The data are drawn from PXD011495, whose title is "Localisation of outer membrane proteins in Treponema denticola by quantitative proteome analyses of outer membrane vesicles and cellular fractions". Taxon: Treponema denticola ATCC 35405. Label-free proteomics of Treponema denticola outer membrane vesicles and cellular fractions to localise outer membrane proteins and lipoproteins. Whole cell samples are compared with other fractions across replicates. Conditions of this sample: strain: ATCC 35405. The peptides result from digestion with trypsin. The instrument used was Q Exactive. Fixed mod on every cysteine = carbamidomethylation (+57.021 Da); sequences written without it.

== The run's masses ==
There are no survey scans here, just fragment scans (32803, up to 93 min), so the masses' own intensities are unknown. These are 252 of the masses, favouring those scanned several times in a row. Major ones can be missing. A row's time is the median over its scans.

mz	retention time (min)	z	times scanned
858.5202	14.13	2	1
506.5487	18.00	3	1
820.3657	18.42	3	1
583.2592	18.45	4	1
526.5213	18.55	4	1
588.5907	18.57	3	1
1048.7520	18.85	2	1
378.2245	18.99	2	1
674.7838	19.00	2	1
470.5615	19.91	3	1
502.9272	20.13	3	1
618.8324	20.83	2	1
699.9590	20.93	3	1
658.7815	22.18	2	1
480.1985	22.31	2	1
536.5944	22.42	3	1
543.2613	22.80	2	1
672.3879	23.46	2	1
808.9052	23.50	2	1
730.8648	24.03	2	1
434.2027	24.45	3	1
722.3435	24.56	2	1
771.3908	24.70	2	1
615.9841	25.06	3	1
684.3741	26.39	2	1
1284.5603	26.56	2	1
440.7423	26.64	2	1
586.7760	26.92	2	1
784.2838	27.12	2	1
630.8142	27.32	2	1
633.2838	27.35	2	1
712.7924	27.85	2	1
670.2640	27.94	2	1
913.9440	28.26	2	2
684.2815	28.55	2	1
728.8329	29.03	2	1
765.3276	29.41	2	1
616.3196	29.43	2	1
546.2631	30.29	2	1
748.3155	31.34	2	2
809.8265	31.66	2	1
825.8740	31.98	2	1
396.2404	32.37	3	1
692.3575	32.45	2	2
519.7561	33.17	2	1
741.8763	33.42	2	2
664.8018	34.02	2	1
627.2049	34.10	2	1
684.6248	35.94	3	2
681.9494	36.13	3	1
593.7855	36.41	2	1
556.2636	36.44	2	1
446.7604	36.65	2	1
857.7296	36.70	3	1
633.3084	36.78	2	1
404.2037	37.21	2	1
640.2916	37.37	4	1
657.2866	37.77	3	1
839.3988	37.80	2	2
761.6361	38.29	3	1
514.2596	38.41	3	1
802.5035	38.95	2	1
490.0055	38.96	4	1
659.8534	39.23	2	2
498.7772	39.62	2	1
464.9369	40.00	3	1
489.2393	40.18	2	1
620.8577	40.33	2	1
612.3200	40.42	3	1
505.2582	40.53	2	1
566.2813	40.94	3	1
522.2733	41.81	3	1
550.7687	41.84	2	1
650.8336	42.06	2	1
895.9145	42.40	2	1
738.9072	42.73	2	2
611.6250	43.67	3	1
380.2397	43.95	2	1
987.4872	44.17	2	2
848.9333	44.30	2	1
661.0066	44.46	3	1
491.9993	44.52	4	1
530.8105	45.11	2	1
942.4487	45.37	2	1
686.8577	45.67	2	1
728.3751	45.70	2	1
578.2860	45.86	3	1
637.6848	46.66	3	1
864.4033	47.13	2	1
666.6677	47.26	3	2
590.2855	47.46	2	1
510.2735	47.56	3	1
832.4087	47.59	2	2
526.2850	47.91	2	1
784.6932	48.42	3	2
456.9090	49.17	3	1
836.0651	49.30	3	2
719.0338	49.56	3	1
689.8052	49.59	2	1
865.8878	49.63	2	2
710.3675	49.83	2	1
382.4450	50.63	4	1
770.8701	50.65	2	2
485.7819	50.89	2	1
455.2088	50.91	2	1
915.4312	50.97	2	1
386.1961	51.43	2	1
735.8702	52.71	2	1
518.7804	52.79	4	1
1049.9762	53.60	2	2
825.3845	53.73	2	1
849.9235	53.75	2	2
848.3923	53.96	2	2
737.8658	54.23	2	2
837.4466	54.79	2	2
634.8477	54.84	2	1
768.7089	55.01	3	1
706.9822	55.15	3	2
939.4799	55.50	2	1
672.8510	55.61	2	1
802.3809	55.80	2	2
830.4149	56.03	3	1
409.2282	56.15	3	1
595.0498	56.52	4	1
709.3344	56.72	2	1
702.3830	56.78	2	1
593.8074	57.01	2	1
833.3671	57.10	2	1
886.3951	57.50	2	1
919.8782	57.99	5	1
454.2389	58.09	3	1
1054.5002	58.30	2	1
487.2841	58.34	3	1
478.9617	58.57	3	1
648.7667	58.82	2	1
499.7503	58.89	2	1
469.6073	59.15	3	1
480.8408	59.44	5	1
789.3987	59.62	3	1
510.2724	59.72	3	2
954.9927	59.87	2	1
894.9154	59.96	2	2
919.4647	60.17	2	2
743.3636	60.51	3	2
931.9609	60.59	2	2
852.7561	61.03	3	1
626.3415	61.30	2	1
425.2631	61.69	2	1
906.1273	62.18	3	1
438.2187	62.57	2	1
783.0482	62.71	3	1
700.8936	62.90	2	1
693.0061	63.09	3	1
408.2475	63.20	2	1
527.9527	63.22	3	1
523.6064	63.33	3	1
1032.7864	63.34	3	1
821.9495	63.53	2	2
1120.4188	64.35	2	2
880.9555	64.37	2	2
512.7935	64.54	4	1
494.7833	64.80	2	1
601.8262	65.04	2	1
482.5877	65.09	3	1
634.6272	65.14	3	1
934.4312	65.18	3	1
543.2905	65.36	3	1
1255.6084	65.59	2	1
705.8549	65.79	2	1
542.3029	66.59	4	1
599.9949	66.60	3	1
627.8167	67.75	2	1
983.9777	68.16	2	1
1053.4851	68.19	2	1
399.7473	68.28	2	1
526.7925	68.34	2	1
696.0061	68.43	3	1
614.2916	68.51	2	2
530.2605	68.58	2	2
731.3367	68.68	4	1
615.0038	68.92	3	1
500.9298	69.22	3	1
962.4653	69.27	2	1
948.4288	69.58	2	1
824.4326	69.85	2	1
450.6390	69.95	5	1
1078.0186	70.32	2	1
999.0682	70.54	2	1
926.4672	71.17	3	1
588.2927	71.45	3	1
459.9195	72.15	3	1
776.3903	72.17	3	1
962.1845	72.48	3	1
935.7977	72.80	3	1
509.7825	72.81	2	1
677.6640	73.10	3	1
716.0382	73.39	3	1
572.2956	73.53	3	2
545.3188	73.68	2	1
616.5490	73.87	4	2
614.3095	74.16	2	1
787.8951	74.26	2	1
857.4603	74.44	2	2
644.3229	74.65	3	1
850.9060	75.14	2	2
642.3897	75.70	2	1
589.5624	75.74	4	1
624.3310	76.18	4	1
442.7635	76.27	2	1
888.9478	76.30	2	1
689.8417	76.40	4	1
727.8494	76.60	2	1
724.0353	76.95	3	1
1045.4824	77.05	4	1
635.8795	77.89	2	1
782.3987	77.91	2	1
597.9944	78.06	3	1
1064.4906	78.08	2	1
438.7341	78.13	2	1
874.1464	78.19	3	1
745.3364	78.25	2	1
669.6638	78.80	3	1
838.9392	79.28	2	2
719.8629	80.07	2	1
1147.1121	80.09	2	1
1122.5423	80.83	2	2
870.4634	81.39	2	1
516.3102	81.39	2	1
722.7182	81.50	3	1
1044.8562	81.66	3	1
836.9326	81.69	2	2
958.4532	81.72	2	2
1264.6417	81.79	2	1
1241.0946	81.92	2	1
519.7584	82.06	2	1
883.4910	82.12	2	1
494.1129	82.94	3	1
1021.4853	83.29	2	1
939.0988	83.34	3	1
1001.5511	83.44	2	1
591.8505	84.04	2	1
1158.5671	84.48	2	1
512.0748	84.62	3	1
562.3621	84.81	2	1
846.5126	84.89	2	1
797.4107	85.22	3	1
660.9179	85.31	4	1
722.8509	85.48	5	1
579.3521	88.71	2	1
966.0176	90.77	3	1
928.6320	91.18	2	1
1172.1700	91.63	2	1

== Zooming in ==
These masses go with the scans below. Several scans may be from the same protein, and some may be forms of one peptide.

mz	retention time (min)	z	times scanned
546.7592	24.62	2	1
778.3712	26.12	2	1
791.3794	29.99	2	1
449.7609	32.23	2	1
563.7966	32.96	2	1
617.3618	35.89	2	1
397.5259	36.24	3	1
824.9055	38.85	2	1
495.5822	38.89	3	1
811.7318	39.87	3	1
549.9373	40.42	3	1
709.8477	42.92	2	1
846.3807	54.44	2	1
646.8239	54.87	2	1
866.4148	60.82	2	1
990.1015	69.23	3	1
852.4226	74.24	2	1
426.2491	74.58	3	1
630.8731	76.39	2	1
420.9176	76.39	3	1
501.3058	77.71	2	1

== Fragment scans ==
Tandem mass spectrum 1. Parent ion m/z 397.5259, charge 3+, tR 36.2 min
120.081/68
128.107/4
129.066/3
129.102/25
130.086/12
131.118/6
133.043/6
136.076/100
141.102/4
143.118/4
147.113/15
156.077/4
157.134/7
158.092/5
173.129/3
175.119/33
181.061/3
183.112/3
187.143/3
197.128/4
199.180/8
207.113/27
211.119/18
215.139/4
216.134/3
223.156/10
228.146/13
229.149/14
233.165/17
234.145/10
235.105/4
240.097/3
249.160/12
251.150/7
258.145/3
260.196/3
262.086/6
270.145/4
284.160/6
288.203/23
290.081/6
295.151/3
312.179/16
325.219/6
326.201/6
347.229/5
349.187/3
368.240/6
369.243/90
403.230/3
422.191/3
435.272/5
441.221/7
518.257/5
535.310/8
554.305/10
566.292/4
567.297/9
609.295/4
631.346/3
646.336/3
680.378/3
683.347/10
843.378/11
Assignments: 175.119 is y1; 312.179 is y2; 441.221 is y3; 554.305 is y4; 683.347 is y5; 843.378 is y6; 422.191 is y6²⁺; 235.105 is b2; 158.092 is y1-NH3; 295.151 is y2-NH3; 207.113 is a2; 133.043 is imm(C(cam)); 136.076 is imm(Y)
Potential peptides:
* AYICEIEHR, secure

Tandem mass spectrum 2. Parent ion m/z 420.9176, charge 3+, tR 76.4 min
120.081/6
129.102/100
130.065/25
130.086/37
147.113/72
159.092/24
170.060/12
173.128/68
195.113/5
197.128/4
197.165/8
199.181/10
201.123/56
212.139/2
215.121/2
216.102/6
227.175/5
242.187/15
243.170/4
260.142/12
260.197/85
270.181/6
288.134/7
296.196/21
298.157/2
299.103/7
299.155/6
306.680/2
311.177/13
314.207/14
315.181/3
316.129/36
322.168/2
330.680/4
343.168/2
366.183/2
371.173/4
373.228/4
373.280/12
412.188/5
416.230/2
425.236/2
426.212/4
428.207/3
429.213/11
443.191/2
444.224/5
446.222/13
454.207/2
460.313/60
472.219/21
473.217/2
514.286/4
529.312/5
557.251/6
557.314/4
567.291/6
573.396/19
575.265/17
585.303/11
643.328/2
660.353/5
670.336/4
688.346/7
Assignments: 147.113 is y1; 260.197 is y2; 373.280 is y3; 460.313 is y4; 573.396 is y5; 260.142 is b2; 446.222 is b3; 575.265 is b4; 288.134 is b4²⁺; 688.346 is b5; 129.102 is y1-H2O; 130.086 is y1-NH3; 242.187 is y2-H2O; 243.170 is y2-NH3; 428.207 is b3-H2O; 557.251 is b4-H2O; 670.336 is b5-H2O; 660.353 is a5; 173.128 is int(IS-CO); 199.181 is int(II-CO); 201.123 is int(IS); 227.175 is int(II); 296.196 is int(IIS-H2O); 314.207 is int(IIS); 315.181 is int(KW); 316.129 is int(WE); 426.212 is int(KWE-H2O); 429.213 is int(WEI); 444.224 is int(KWE); 159.092 is imm(W)
Potential peptides:
* MKWEIISILK, secure

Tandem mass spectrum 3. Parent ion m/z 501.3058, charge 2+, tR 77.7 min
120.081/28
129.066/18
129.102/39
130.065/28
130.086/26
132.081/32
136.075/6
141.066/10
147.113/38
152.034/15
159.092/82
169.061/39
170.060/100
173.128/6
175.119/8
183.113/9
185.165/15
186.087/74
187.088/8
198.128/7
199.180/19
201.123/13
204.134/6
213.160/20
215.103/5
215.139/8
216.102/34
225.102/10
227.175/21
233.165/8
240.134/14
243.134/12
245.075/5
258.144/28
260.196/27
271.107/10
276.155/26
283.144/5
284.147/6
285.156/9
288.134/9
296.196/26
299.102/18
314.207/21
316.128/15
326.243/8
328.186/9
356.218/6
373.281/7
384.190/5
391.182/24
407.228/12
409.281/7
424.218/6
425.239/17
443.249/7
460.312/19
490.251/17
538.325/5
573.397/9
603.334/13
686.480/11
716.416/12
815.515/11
Against scan 2, the neutral mass is about 259.13 Da lighter. The peaks in common include that scan's y1, y2, y3, y4 and y5. Moved by the same mass: that scan's b4 to 316.128 (b2 here).
Assignments: 147.113 is y1; 260.196 is y2; 373.281 is y3; 460.312 is y4; 573.397 is y5; 686.480 is y6; 815.515 is y7; 316.128 is b2; 129.102 is y1-H2O; 130.086 is y1-NH3; 288.134 is a2; 296.196 is int(IIS-H2O); 314.207 is int(IIS); 356.218 is int(EII); 443.249 is int(EIIS); 159.092 is imm(W)
Potential peptides:
* WEIISILK, secure

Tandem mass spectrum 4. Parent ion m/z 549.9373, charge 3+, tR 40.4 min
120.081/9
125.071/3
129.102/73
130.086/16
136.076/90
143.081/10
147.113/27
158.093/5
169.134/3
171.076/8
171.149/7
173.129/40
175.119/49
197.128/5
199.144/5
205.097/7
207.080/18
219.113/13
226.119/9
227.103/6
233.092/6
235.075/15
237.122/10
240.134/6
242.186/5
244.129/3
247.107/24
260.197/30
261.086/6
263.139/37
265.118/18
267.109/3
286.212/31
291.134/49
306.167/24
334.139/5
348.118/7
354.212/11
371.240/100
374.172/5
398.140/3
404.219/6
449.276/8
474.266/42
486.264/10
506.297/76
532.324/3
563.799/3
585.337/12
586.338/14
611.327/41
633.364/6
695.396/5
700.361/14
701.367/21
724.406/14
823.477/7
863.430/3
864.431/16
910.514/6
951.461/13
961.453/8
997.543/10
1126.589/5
Assignments: 175.119 is y1; 474.266 is y4; 611.327 is y5; 306.167 is y5²⁺; 724.406 is y6; 823.477 is y7; 910.514 is y8; 997.543 is y9; 1126.589 is y10; 563.799 is y10²⁺; 158.093 is y1-NH3; 261.086 is b2-H2O; 136.076 is imm(Y)
Potential peptides:
* YDDKESSVIHGIER, secure

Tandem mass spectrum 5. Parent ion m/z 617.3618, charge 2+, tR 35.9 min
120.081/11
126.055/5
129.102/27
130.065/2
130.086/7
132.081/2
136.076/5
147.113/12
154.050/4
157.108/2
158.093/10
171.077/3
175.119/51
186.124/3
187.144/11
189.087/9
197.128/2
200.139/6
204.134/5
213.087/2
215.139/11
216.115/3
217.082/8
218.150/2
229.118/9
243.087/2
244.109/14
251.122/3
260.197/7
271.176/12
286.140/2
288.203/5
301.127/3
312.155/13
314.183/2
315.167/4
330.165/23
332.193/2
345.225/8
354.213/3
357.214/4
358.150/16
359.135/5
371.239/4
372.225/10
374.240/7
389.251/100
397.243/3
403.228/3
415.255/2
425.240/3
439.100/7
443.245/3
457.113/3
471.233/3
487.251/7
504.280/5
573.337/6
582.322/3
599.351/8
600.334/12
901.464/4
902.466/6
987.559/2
Assignments: no ion series assigned
Potential peptides: unassigned

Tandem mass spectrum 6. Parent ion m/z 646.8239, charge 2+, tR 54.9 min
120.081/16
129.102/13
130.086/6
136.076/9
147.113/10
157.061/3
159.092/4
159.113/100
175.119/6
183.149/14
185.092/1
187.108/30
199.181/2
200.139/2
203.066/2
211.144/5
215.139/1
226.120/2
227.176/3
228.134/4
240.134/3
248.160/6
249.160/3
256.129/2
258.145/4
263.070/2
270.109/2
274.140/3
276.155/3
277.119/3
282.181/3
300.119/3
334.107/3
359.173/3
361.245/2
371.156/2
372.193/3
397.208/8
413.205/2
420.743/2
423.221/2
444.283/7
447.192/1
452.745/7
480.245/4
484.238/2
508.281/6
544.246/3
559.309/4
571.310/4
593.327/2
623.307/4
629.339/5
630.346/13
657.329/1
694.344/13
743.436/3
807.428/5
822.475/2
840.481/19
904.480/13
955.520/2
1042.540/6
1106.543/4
Assignments: 147.113 is y1; 248.160 is y2; 361.245 is y3; 508.281 is y4; 623.307 is y5; 694.344 is y6; 807.428 is y7; 904.480 is y8; 452.745 is y8²⁺; 1106.543 is y10; 187.108 is b2; 274.140 is b3; 129.102 is y1-H2O; 130.086 is y1-NH3; 444.283 is y4-CH4SO; 559.309 is y5-CH4SO; 630.346 is y6-CH4SO; 840.481 is y8-CH4SO; 420.743 is y8-CH4SO²⁺; 1042.540 is y10-CH4SO; 256.129 is b3-H2O; 371.156 is b4-H2O; 159.113 is a2; 183.149 is int(PI-CO); 203.066 is int(SD); 211.144 is int(PI); 215.139 is int(LT); 263.070 is int(DM(ox)); 282.181 is int(PIA); 300.119 is int(SDP); 334.107 is int(ADM(ox)); 397.208 is int(DPIA); 413.205 is int(SDPI); 447.192 is int(IADM(ox)); 544.246 is int(PIADM(ox)); 657.329 is int(PIADM(ox)L)
Potential peptides:
* SVSDPIADM(ox)LTK, secure

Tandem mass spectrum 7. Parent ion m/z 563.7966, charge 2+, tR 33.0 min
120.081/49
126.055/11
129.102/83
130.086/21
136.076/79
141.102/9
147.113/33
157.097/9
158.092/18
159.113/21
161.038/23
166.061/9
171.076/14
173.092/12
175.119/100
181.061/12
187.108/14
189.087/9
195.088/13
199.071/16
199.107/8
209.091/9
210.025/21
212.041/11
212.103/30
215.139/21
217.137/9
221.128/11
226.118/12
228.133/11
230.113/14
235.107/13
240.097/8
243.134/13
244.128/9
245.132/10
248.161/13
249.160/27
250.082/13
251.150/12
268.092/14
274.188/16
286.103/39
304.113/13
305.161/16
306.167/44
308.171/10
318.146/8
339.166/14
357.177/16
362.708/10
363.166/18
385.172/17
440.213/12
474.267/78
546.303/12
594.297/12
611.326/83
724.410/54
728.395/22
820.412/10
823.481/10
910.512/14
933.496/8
Relative to scan 4, this peptide measures about 521.21 Da lighter. The peaks in common include scan 4's y1, y4, y5, y5²⁺, y6, y7 and y8.
Assignments: 175.119 is y1; 474.267 is y4; 611.326 is y5; 306.167 is y5²⁺; 724.410 is y6; 362.708 is y6²⁺; 823.481 is y7; 910.512 is y8; 304.113 is b3; 158.092 is y1-NH3; 594.297 is y5-NH3; 199.071 is b2-H2O; 286.103 is b3-H2O; 385.172 is b4-H2O; 189.087 is a2; 308.171 is int(IHG)
Potential peptides:
* ESSVIHGIER, secure

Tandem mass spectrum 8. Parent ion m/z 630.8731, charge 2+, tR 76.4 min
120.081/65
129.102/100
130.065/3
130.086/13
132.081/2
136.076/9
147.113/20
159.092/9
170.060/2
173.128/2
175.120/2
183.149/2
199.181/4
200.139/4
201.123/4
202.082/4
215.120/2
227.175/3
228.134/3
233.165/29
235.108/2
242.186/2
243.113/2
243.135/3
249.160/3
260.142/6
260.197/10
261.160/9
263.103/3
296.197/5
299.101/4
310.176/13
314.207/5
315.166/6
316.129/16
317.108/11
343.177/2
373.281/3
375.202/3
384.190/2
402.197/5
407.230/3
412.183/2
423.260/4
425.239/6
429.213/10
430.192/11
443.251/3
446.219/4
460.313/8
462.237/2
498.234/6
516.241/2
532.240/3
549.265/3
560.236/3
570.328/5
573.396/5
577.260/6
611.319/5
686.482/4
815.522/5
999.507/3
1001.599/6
The same neutral mass as scan 2, in a different charge state and at about the same time. The peaks in common include scan 2's b2, b3, y1, y2, y3, y4 and y5.
Assignments: 147.113 is y1; 260.197 is y2; 373.281 is y3; 460.313 is y4; 573.396 is y5; 686.482 is y6; 815.522 is y7; 1001.599 is y8; 260.142 is b2; 446.219 is b3; 129.102 is y1-H2O; 130.086 is y1-NH3; 242.186 is y2-H2O; 243.113 is b2-NH3; 159.092 is imm(W)
Potential peptides:
* MKWEIISILK, secure

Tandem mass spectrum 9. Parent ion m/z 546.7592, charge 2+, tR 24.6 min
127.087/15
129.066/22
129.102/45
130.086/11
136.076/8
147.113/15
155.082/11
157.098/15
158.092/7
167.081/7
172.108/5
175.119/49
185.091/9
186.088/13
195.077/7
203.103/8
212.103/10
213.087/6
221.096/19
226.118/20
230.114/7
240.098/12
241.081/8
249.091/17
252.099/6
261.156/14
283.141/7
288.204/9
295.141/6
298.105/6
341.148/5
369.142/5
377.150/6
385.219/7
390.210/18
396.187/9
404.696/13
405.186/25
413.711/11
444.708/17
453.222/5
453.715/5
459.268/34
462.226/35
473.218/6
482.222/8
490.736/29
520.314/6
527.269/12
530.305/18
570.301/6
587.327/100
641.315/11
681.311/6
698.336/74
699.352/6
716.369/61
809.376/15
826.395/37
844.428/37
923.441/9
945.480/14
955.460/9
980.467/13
Assignments: 175.119 is y1; 288.204 is y2; 459.268 is y4; 530.305 is y5; 587.327 is y6; 716.369 is y7; 844.428 is y8; 945.480 is y9; 249.091 is b2; 377.150 is b3; 158.092 is y1-NH3; 385.219 is y3-NH3; 570.301 is y6-NH3; 413.711 is y8-H2O²⁺; 185.091 is b2-CH4SO; 221.096 is a2; 186.088 is int(GAG)
Potential peptides:
* M(ox)TQEGAGNIR, secure

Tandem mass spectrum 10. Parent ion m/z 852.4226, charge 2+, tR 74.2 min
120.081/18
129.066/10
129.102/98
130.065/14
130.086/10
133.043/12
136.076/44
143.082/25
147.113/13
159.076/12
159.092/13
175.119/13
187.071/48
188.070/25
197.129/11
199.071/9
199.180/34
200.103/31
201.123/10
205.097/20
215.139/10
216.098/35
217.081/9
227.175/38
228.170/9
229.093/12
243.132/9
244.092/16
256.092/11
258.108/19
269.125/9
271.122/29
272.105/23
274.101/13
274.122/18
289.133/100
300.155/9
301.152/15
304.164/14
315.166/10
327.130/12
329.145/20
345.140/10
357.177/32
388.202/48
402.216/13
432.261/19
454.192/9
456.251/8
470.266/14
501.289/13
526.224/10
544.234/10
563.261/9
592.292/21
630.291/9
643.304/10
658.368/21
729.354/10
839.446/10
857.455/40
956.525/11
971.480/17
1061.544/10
Assignments: 205.097 is y1; 304.164 is y2; 432.261 is y3; 592.292 is y4; 1061.544 is y9; 143.082 is b2; 200.103 is b3; 329.145 is b4; 544.234 is b6; 643.304 is b7; 526.224 is b6-H2O; 301.152 is a4; 133.043 is imm(C(cam)); 159.092 is imm(W)
Potential peptides:
* AAGESQVGGELICKVW, secure

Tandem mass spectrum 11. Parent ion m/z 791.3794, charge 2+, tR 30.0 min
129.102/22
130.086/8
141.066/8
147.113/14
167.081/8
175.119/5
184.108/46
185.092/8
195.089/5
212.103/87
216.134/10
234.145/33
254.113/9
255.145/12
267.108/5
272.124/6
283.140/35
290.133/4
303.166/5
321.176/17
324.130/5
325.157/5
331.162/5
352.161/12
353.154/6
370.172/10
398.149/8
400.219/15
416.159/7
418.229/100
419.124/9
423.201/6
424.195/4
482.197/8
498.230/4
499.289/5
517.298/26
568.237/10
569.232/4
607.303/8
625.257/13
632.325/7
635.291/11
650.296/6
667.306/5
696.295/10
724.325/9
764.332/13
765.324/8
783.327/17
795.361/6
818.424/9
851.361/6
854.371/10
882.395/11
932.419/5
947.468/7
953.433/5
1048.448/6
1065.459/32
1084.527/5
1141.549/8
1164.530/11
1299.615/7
Assignments: 147.113 is y1; 234.145 is y2; 321.176 is y3; 418.229 is y4; 517.298 is y5; 632.325 is y6; 818.424 is y8; 947.468 is y9; 1084.527 is y10; 1141.549 is y11; 1299.615 is y13; 141.066 is b1; 212.103 is b2; 283.140 is b3; 370.172 is b4; 498.230 is b6; 635.291 is b7; 764.332 is b8; 851.361 is b9; 1065.459 is b11; 1164.530 is b12; 129.102 is y1-H2O; 130.086 is y1-NH3; 216.134 is y2-H2O; 303.166 is y3-H2O; 400.219 is y4-H2O; 499.289 is y5-H2O; 352.161 is b4-H2O; 423.201 is b5-H2O; 932.419 is b10-H2O; 184.108 is a2; 255.145 is a3; 167.081 is int(PS-H2O); 185.092 is int(PS); 195.089 is int(GH); 254.113 is int(PSS-H2O); 267.108 is int(HE); 272.124 is int(PSS); 324.130 is int(GHE); 353.154 is int(SAGH)
Potential peptides:
* (+26)-NAASAGHESVDVPSSK, probable

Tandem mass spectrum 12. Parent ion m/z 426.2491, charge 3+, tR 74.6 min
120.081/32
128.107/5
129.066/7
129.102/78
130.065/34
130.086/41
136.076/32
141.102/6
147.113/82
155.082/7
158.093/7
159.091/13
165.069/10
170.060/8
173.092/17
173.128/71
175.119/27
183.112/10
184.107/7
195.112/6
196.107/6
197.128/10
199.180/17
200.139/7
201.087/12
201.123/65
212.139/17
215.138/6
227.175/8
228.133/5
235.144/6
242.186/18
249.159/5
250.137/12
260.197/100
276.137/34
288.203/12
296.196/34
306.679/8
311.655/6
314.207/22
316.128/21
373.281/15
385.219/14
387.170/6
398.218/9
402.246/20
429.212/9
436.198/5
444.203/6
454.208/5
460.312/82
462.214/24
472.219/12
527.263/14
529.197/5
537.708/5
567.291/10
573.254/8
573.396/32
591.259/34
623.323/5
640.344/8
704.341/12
Compared with scan 8, the neutral mass is about 15.99 Da heavier. The peaks in common include scan 8's y1, y2, y3, y4 and y5. Shifted by that mass: scan 8's b2 to 276.137, b3 to 462.214.
Assignments: 147.113 is y1; 260.197 is y2; 373.281 is y3; 460.312 is y4; 573.396 is y5; 276.137 is b2; 462.214 is b3; 591.259 is b4; 704.341 is b5; 129.102 is y1-H2O; 130.086 is y1-NH3; 242.186 is y2-H2O; 212.139 is b2-CH4SO; 398.218 is b3-CH4SO; 444.203 is b3-H2O; 527.263 is b4-CH4SO; 573.254 is b4-H2O; 640.344 is b5-CH4SO; 296.196 is int(IIS-H2O); 314.207 is int(IIS); 429.212 is int(WEI); 159.091 is imm(W)
Potential peptides:
* M(ox)KWEIISILK, secure

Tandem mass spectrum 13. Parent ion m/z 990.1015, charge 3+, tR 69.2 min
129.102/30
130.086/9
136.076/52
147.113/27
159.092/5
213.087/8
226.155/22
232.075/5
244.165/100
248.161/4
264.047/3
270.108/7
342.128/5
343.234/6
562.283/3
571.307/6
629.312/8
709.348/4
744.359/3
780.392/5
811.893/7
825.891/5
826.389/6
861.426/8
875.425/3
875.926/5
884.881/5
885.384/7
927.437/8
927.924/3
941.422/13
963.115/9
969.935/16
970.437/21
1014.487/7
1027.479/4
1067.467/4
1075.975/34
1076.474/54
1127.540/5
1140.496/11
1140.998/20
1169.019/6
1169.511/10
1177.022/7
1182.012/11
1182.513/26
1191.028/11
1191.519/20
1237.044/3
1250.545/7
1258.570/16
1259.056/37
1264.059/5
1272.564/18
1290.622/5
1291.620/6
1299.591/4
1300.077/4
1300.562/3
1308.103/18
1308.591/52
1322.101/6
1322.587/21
Assignments: no ion series assigned
Potential peptides: not identified

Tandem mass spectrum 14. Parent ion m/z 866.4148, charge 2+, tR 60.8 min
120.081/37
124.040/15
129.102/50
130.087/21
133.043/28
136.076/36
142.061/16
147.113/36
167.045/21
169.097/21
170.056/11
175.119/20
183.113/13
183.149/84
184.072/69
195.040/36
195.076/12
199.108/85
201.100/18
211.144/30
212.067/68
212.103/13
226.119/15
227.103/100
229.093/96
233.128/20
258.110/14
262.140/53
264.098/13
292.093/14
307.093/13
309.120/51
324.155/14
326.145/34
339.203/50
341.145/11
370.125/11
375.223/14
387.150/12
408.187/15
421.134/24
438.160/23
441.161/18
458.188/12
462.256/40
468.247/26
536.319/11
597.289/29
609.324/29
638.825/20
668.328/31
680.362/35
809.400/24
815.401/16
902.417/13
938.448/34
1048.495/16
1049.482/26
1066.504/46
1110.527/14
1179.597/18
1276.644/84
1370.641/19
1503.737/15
Assignments: no ion series assigned
Potential peptides: no reliable match

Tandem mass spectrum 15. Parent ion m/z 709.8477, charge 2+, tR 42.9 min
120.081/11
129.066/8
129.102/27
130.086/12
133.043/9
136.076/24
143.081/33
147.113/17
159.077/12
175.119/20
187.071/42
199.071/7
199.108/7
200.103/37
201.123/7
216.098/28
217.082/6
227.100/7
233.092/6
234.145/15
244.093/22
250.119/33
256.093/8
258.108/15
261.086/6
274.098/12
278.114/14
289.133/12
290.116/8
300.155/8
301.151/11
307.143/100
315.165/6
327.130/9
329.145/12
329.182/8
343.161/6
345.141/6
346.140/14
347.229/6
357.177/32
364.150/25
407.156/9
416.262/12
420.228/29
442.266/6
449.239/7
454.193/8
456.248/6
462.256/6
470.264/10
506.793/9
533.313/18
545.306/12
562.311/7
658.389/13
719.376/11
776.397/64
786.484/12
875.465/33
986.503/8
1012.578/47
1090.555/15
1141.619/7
Against scan 10, the neutral mass is about 285.15 Da lighter. The peaks in common include that scan's b2, b3 and b4. Moved by the same mass: scan 10's y3 to 147.113 (y1 here), y4 to 307.143 (y2 here), y9 to 776.397 (y7 here).
Assignments: 147.113 is y1; 307.143 is y2; 420.228 is y3; 533.313 is y4; 719.376 is y6; 776.397 is y7; 875.465 is y8; 1090.555 is y10; 143.081 is b2; 200.103 is b3; 329.145 is b4; 129.102 is y1-H2O; 130.086 is y1-NH3; 289.133 is y2-H2O; 290.116 is y2-NH3; 986.503 is y9-NH3; 301.151 is a4; 244.093 is int(GGE); 258.108 is int(AGE); 300.155 is int(GEL); 315.165 is int(SQV); 327.130 is int(ESQ-H2O); 343.161 is int(VGGE); 345.141 is int(ESQ); 357.177 is int(GGEL); 133.043 is imm(C(cam))
Potential peptides:
* AAGESQVGGELICK, secure
Further peaks fit a co-eluting peptide: NYEPEKIEGAIR (2+, m/z 709.87): 175.119 is y1; 278.114 is b2; 407.156 is b3; 416.262 is y4; 545.306 is y5; 658.389 is y6; 786.484 is y7; 1012.578 is y9; 1141.619 is y10

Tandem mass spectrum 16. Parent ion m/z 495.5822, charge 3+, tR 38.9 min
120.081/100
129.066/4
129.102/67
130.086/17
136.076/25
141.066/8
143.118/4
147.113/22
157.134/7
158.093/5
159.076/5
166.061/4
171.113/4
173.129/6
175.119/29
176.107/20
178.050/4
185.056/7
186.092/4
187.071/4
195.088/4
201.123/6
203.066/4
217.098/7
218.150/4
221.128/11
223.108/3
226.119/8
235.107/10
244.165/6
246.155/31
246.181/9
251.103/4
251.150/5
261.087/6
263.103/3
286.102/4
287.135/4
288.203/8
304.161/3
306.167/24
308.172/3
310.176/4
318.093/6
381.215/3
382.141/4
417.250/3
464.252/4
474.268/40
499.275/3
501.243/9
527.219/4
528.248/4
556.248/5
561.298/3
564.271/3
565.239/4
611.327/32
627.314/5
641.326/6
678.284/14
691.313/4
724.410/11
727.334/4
Relative to scan 4, the neutral mass is about 163.07 Da lighter. Shared peaks include that scan's y1, y4, y5, y5²⁺ and y6.
Assignments: 175.119 is y1; 304.161 is y2; 417.250 is y3; 474.268 is y4; 611.327 is y5; 306.167 is y5²⁺; 724.410 is y6; 499.275 is y9²⁺; 158.093 is y1-NH3; 287.135 is y2-NH3; 203.066 is a2; 308.172 is int(IHG)
Potential peptides:
* DDKESSVIHGIER, secure

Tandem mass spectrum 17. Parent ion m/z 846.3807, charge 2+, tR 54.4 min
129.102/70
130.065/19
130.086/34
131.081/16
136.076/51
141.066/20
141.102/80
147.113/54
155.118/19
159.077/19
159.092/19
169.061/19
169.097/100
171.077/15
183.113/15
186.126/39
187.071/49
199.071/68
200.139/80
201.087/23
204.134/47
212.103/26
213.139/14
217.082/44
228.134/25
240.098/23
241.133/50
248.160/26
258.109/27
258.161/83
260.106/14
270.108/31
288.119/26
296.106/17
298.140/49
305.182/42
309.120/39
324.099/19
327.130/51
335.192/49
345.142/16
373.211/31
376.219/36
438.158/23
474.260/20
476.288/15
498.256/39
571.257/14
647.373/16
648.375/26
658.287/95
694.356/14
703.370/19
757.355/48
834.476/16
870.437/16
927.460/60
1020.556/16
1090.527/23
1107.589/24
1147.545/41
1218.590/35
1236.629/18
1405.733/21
Assignments: 147.113 is y1; 248.160 is y2; 335.192 is y3; 498.256 is y4; 658.287 is y5; 757.355 is y6; 870.437 is y7; 927.460 is y8; 1090.527 is y9; 1147.545 is y10; 1218.590 is y11; 187.071 is b2; 258.109 is b3; 345.142 is b4; 129.102 is y1-H2O; 130.086 is y1-NH3; 169.061 is b2-H2O; 240.098 is b3-H2O; 327.130 is b4-H2O; 159.077 is a2; 270.108 is int(ASE-H2O); 288.119 is int(ASE); 136.076 is imm(Y)
Potential peptides:
* EGASEAGYGLVCYSTK, secure

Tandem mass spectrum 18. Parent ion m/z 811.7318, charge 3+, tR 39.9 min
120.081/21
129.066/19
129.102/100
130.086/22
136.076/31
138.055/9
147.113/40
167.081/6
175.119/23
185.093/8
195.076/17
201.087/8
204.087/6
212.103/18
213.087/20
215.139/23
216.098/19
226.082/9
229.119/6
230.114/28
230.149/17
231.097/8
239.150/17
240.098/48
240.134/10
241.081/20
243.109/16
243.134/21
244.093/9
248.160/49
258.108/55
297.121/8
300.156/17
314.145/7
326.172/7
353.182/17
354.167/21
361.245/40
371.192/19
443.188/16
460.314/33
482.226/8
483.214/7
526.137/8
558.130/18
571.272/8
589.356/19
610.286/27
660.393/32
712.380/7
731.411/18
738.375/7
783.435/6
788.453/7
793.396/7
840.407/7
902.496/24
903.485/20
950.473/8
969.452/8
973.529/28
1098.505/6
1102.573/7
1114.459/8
Assignments: 147.113 is y1; 248.160 is y2; 361.245 is y3; 460.314 is y4; 589.356 is y5; 660.393 is y6; 788.453 is y7; 902.496 is y8; 973.529 is y9; 1102.573 is y10; 258.108 is b2; 371.192 is b3; 129.102 is y1-H2O; 130.086 is y1-NH3; 230.149 is y2-H2O; 240.098 is b2-H2O; 241.081 is b2-NH3; 353.182 is b3-H2O; 354.167 is b3-NH3; 482.226 is b4-H2O; 610.286 is b5-H2O; 738.375 is b6-H2O; 840.407 is b7-NH3; 969.452 is b8-NH3; 230.114 is a2; 201.087 is int(EA); 213.087 is int(TE-H2O); 215.139 is int(LT); 216.098 is int(TN); 226.082 is int(NE-H2O); 229.119 is int(EV); 231.097 is int(TE); 243.109 is int(NQ); 243.134 is int(EI); 244.093 is int(NE); 300.156 is int(AEV); 314.145 is int(ANQ); 443.188 is int(EANQ)
Potential peptides:
* QEIEQKTEETNEANQAEVLTK isolated at M+1, secure

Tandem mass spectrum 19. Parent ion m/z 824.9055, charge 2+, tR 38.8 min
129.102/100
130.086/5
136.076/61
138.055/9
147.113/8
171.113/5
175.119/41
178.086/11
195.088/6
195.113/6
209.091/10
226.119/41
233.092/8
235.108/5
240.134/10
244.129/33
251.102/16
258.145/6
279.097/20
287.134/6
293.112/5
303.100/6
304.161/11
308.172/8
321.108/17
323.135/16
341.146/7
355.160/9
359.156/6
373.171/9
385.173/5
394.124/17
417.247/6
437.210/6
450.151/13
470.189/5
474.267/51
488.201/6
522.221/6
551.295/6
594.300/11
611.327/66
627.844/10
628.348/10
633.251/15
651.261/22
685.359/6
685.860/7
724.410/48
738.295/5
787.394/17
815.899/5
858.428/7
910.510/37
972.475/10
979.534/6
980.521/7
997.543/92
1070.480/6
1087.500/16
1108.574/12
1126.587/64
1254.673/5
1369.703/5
Assignments: 175.119 is y1; 304.161 is y2; 417.247 is y3; 474.267 is y4; 611.327 is y5; 724.410 is y6; 910.510 is y8; 997.543 is y9; 1126.587 is y10; 1254.673 is y11; 627.844 is y11²⁺; 1369.703 is y12; 685.359 is y12²⁺; 279.097 is b2; 394.124 is b3; 522.221 is b4; 651.261 is b5; 738.295 is b6; 287.134 is y2-NH3; 594.300 is y5-NH3; 979.534 is y9-H2O; 980.521 is y9-NH3; 1108.574 is y10-H2O; 633.251 is b5-H2O; 251.102 is a2; 171.113 is int(GI); 195.088 is int(HG); 240.134 is int(KE-H2O); 244.129 is int(DK); 258.145 is int(KE); 308.172 is int(IHG); 355.160 is int(DKE-H2O); 359.156 is int(DDK); 373.171 is int(DKE); 488.201 is int(DDKE); 136.076 is imm(Y); 628.348 is y11²⁺ 13C; 685.860 is y12²⁺ 13C
Potential peptides:
* YDDKESSVIHGIER isolated at M+1, secure

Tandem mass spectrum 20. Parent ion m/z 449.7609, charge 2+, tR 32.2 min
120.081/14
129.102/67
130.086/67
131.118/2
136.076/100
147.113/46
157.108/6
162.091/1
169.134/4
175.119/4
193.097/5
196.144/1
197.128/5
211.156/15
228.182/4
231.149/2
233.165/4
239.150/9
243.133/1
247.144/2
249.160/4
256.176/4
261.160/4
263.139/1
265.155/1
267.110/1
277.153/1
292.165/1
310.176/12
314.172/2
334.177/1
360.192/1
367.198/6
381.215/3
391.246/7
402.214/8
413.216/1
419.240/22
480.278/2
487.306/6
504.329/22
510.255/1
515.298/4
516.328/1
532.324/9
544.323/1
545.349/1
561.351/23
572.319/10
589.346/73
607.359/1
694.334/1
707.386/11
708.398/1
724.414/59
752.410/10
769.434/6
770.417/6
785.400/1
Assignments: 147.113 is y1; 310.176 is y2; 367.198 is y3; 480.278 is y4; 256.176 is b2; 419.240 is b3; 532.324 is b4; 589.346 is b5; 752.410 is b6; 129.102 is y1-H2O; 130.086 is y1-NH3; 292.165 is y2-H2O; 239.150 is b2-NH3; 402.214 is b3-NH3; 515.298 is b4-NH3; 572.319 is b5-NH3; 228.182 is a2; 391.246 is a3; 504.329 is a4; 561.351 is a5; 724.414 is a6; 249.160 is int(YL-CO); 263.139 is int(VY); 277.153 is int(YL); 334.177 is int(YLG); 136.076 is imm(Y)
Potential peptides:
* RVYLGYK, secure

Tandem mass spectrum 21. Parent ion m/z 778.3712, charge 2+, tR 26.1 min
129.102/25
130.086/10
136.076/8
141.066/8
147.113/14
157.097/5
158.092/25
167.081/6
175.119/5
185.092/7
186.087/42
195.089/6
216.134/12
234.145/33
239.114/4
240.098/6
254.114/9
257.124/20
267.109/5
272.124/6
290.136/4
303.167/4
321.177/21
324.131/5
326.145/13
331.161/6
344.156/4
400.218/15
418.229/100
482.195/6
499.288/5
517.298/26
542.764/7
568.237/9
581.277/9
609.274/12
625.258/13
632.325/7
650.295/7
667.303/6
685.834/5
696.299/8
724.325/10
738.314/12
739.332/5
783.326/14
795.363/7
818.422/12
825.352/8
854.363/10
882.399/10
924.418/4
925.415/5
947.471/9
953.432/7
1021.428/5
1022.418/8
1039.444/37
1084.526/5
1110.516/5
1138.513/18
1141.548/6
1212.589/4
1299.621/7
Compared with scan 11, this peptide measures about 26.02 Da lighter. Recurring here: that scan's y4, y5, y6, y8, y9, y10, y11 and y13. Moved by the same mass: scan 11's b2 to 186.087, b3 to 257.124, b4 to 344.156, b7 to 609.274, b8 to 738.314.
Assignments: 147.113 is y1; 234.145 is y2; 321.177 is y3; 418.229 is y4; 517.298 is y5; 632.325 is y6; 818.422 is y8; 947.471 is y9; 1084.526 is y10; 542.764 is y10²⁺; 1141.548 is y11; 1212.589 is y12; 1299.621 is y13; 685.834 is y14²⁺; 186.087 is b2; 257.124 is b3; 344.156 is b4; 609.274 is b7; 738.314 is b8; 825.352 is b9; 924.418 is b10; 1039.444 is b11; 1138.513 is b12; 129.102 is y1-H2O; 130.086 is y1-NH3; 216.134 is y2-H2O; 303.167 is y3-H2O; 400.218 is y4-H2O; 499.288 is y5-H2O; 239.114 is b3-H2O; 240.098 is b3-NH3; 326.145 is b4-H2O; 1021.428 is b11-H2O; 1022.418 is b11-NH3; 158.092 is a2; 581.277 is a7; 1110.516 is a12; 157.097 is int(PS-CO); 167.081 is int(PS-H2O); 185.092 is int(PS); 195.089 is int(GH); 254.114 is int(PSS-H2O); 267.109 is int(HE); 272.124 is int(PSS); 324.131 is int(GHE); 925.415 is b10 13C
Potential peptides:
* NAASAGHESVDVPSSK, secure

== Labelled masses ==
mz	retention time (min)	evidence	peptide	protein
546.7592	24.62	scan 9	M(ox)TQEGAGNIR	rpsH
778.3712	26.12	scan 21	NAASAGHESVDVPSSK	rpsH
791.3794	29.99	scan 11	(+26)-NAASAGHESVDVPSSK	rpsH
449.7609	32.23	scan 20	RVYLGYK	rpsH
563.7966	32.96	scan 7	ESSVIHGIER	rpsH
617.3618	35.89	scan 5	not assigned	-
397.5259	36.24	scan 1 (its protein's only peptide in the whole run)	AYICEIEHR	Outer membrane protein beta-barrel domain-containing protein (Q73NR1) (rests on one peptide)
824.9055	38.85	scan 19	YDDKESSVIHGIER isolated at M+1	rpsH
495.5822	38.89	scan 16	DDKESSVIHGIER	rpsH
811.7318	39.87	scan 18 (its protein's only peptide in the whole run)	QEIEQKTEETNEANQAEVLTK isolated at M+1	Outer membrane protein beta-barrel domain-containing protein (Q73NR1) (rests on one peptide)
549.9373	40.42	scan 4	YDDKESSVIHGIER	rpsH
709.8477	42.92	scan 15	AAGESQVGGELICK	rpsH
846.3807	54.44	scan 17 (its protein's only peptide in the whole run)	EGASEAGYGLVCYSTK	Lipoprotein (Q73MF1) (rests on one peptide)
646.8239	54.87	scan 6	SVSDPIADM(ox)LTK	rpsH
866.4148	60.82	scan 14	not assigned	-
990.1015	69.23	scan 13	not assigned	-
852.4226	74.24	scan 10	AAGESQVGGELICKVW	rpsH
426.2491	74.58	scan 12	M(ox)KWEIISILK	rpsH
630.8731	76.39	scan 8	MKWEIISILK	rpsH
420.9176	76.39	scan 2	MKWEIISILK	rpsH
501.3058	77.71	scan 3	WEIISILK	rpsH

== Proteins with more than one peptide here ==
- Scans 1 and 18: 2 peptides of Outer membrane protein beta-barrel domain-containing protein (TDE_1091, Q73NR1). These scans cover residues 30-50 and 114-122 of its 252 residues.
- Scans 2, 3, 4, 6, 7, 8, 9, 10, 11, 12, 15, 16, 19, 20 and 21: 11 peptides of Small ribosomal subunit protein uS8 (rpsH, Q73PL8). These scans cover residues 2-13, 16-41, 52-61, 66-79, 86-92 and 117-132 of its 132 residues.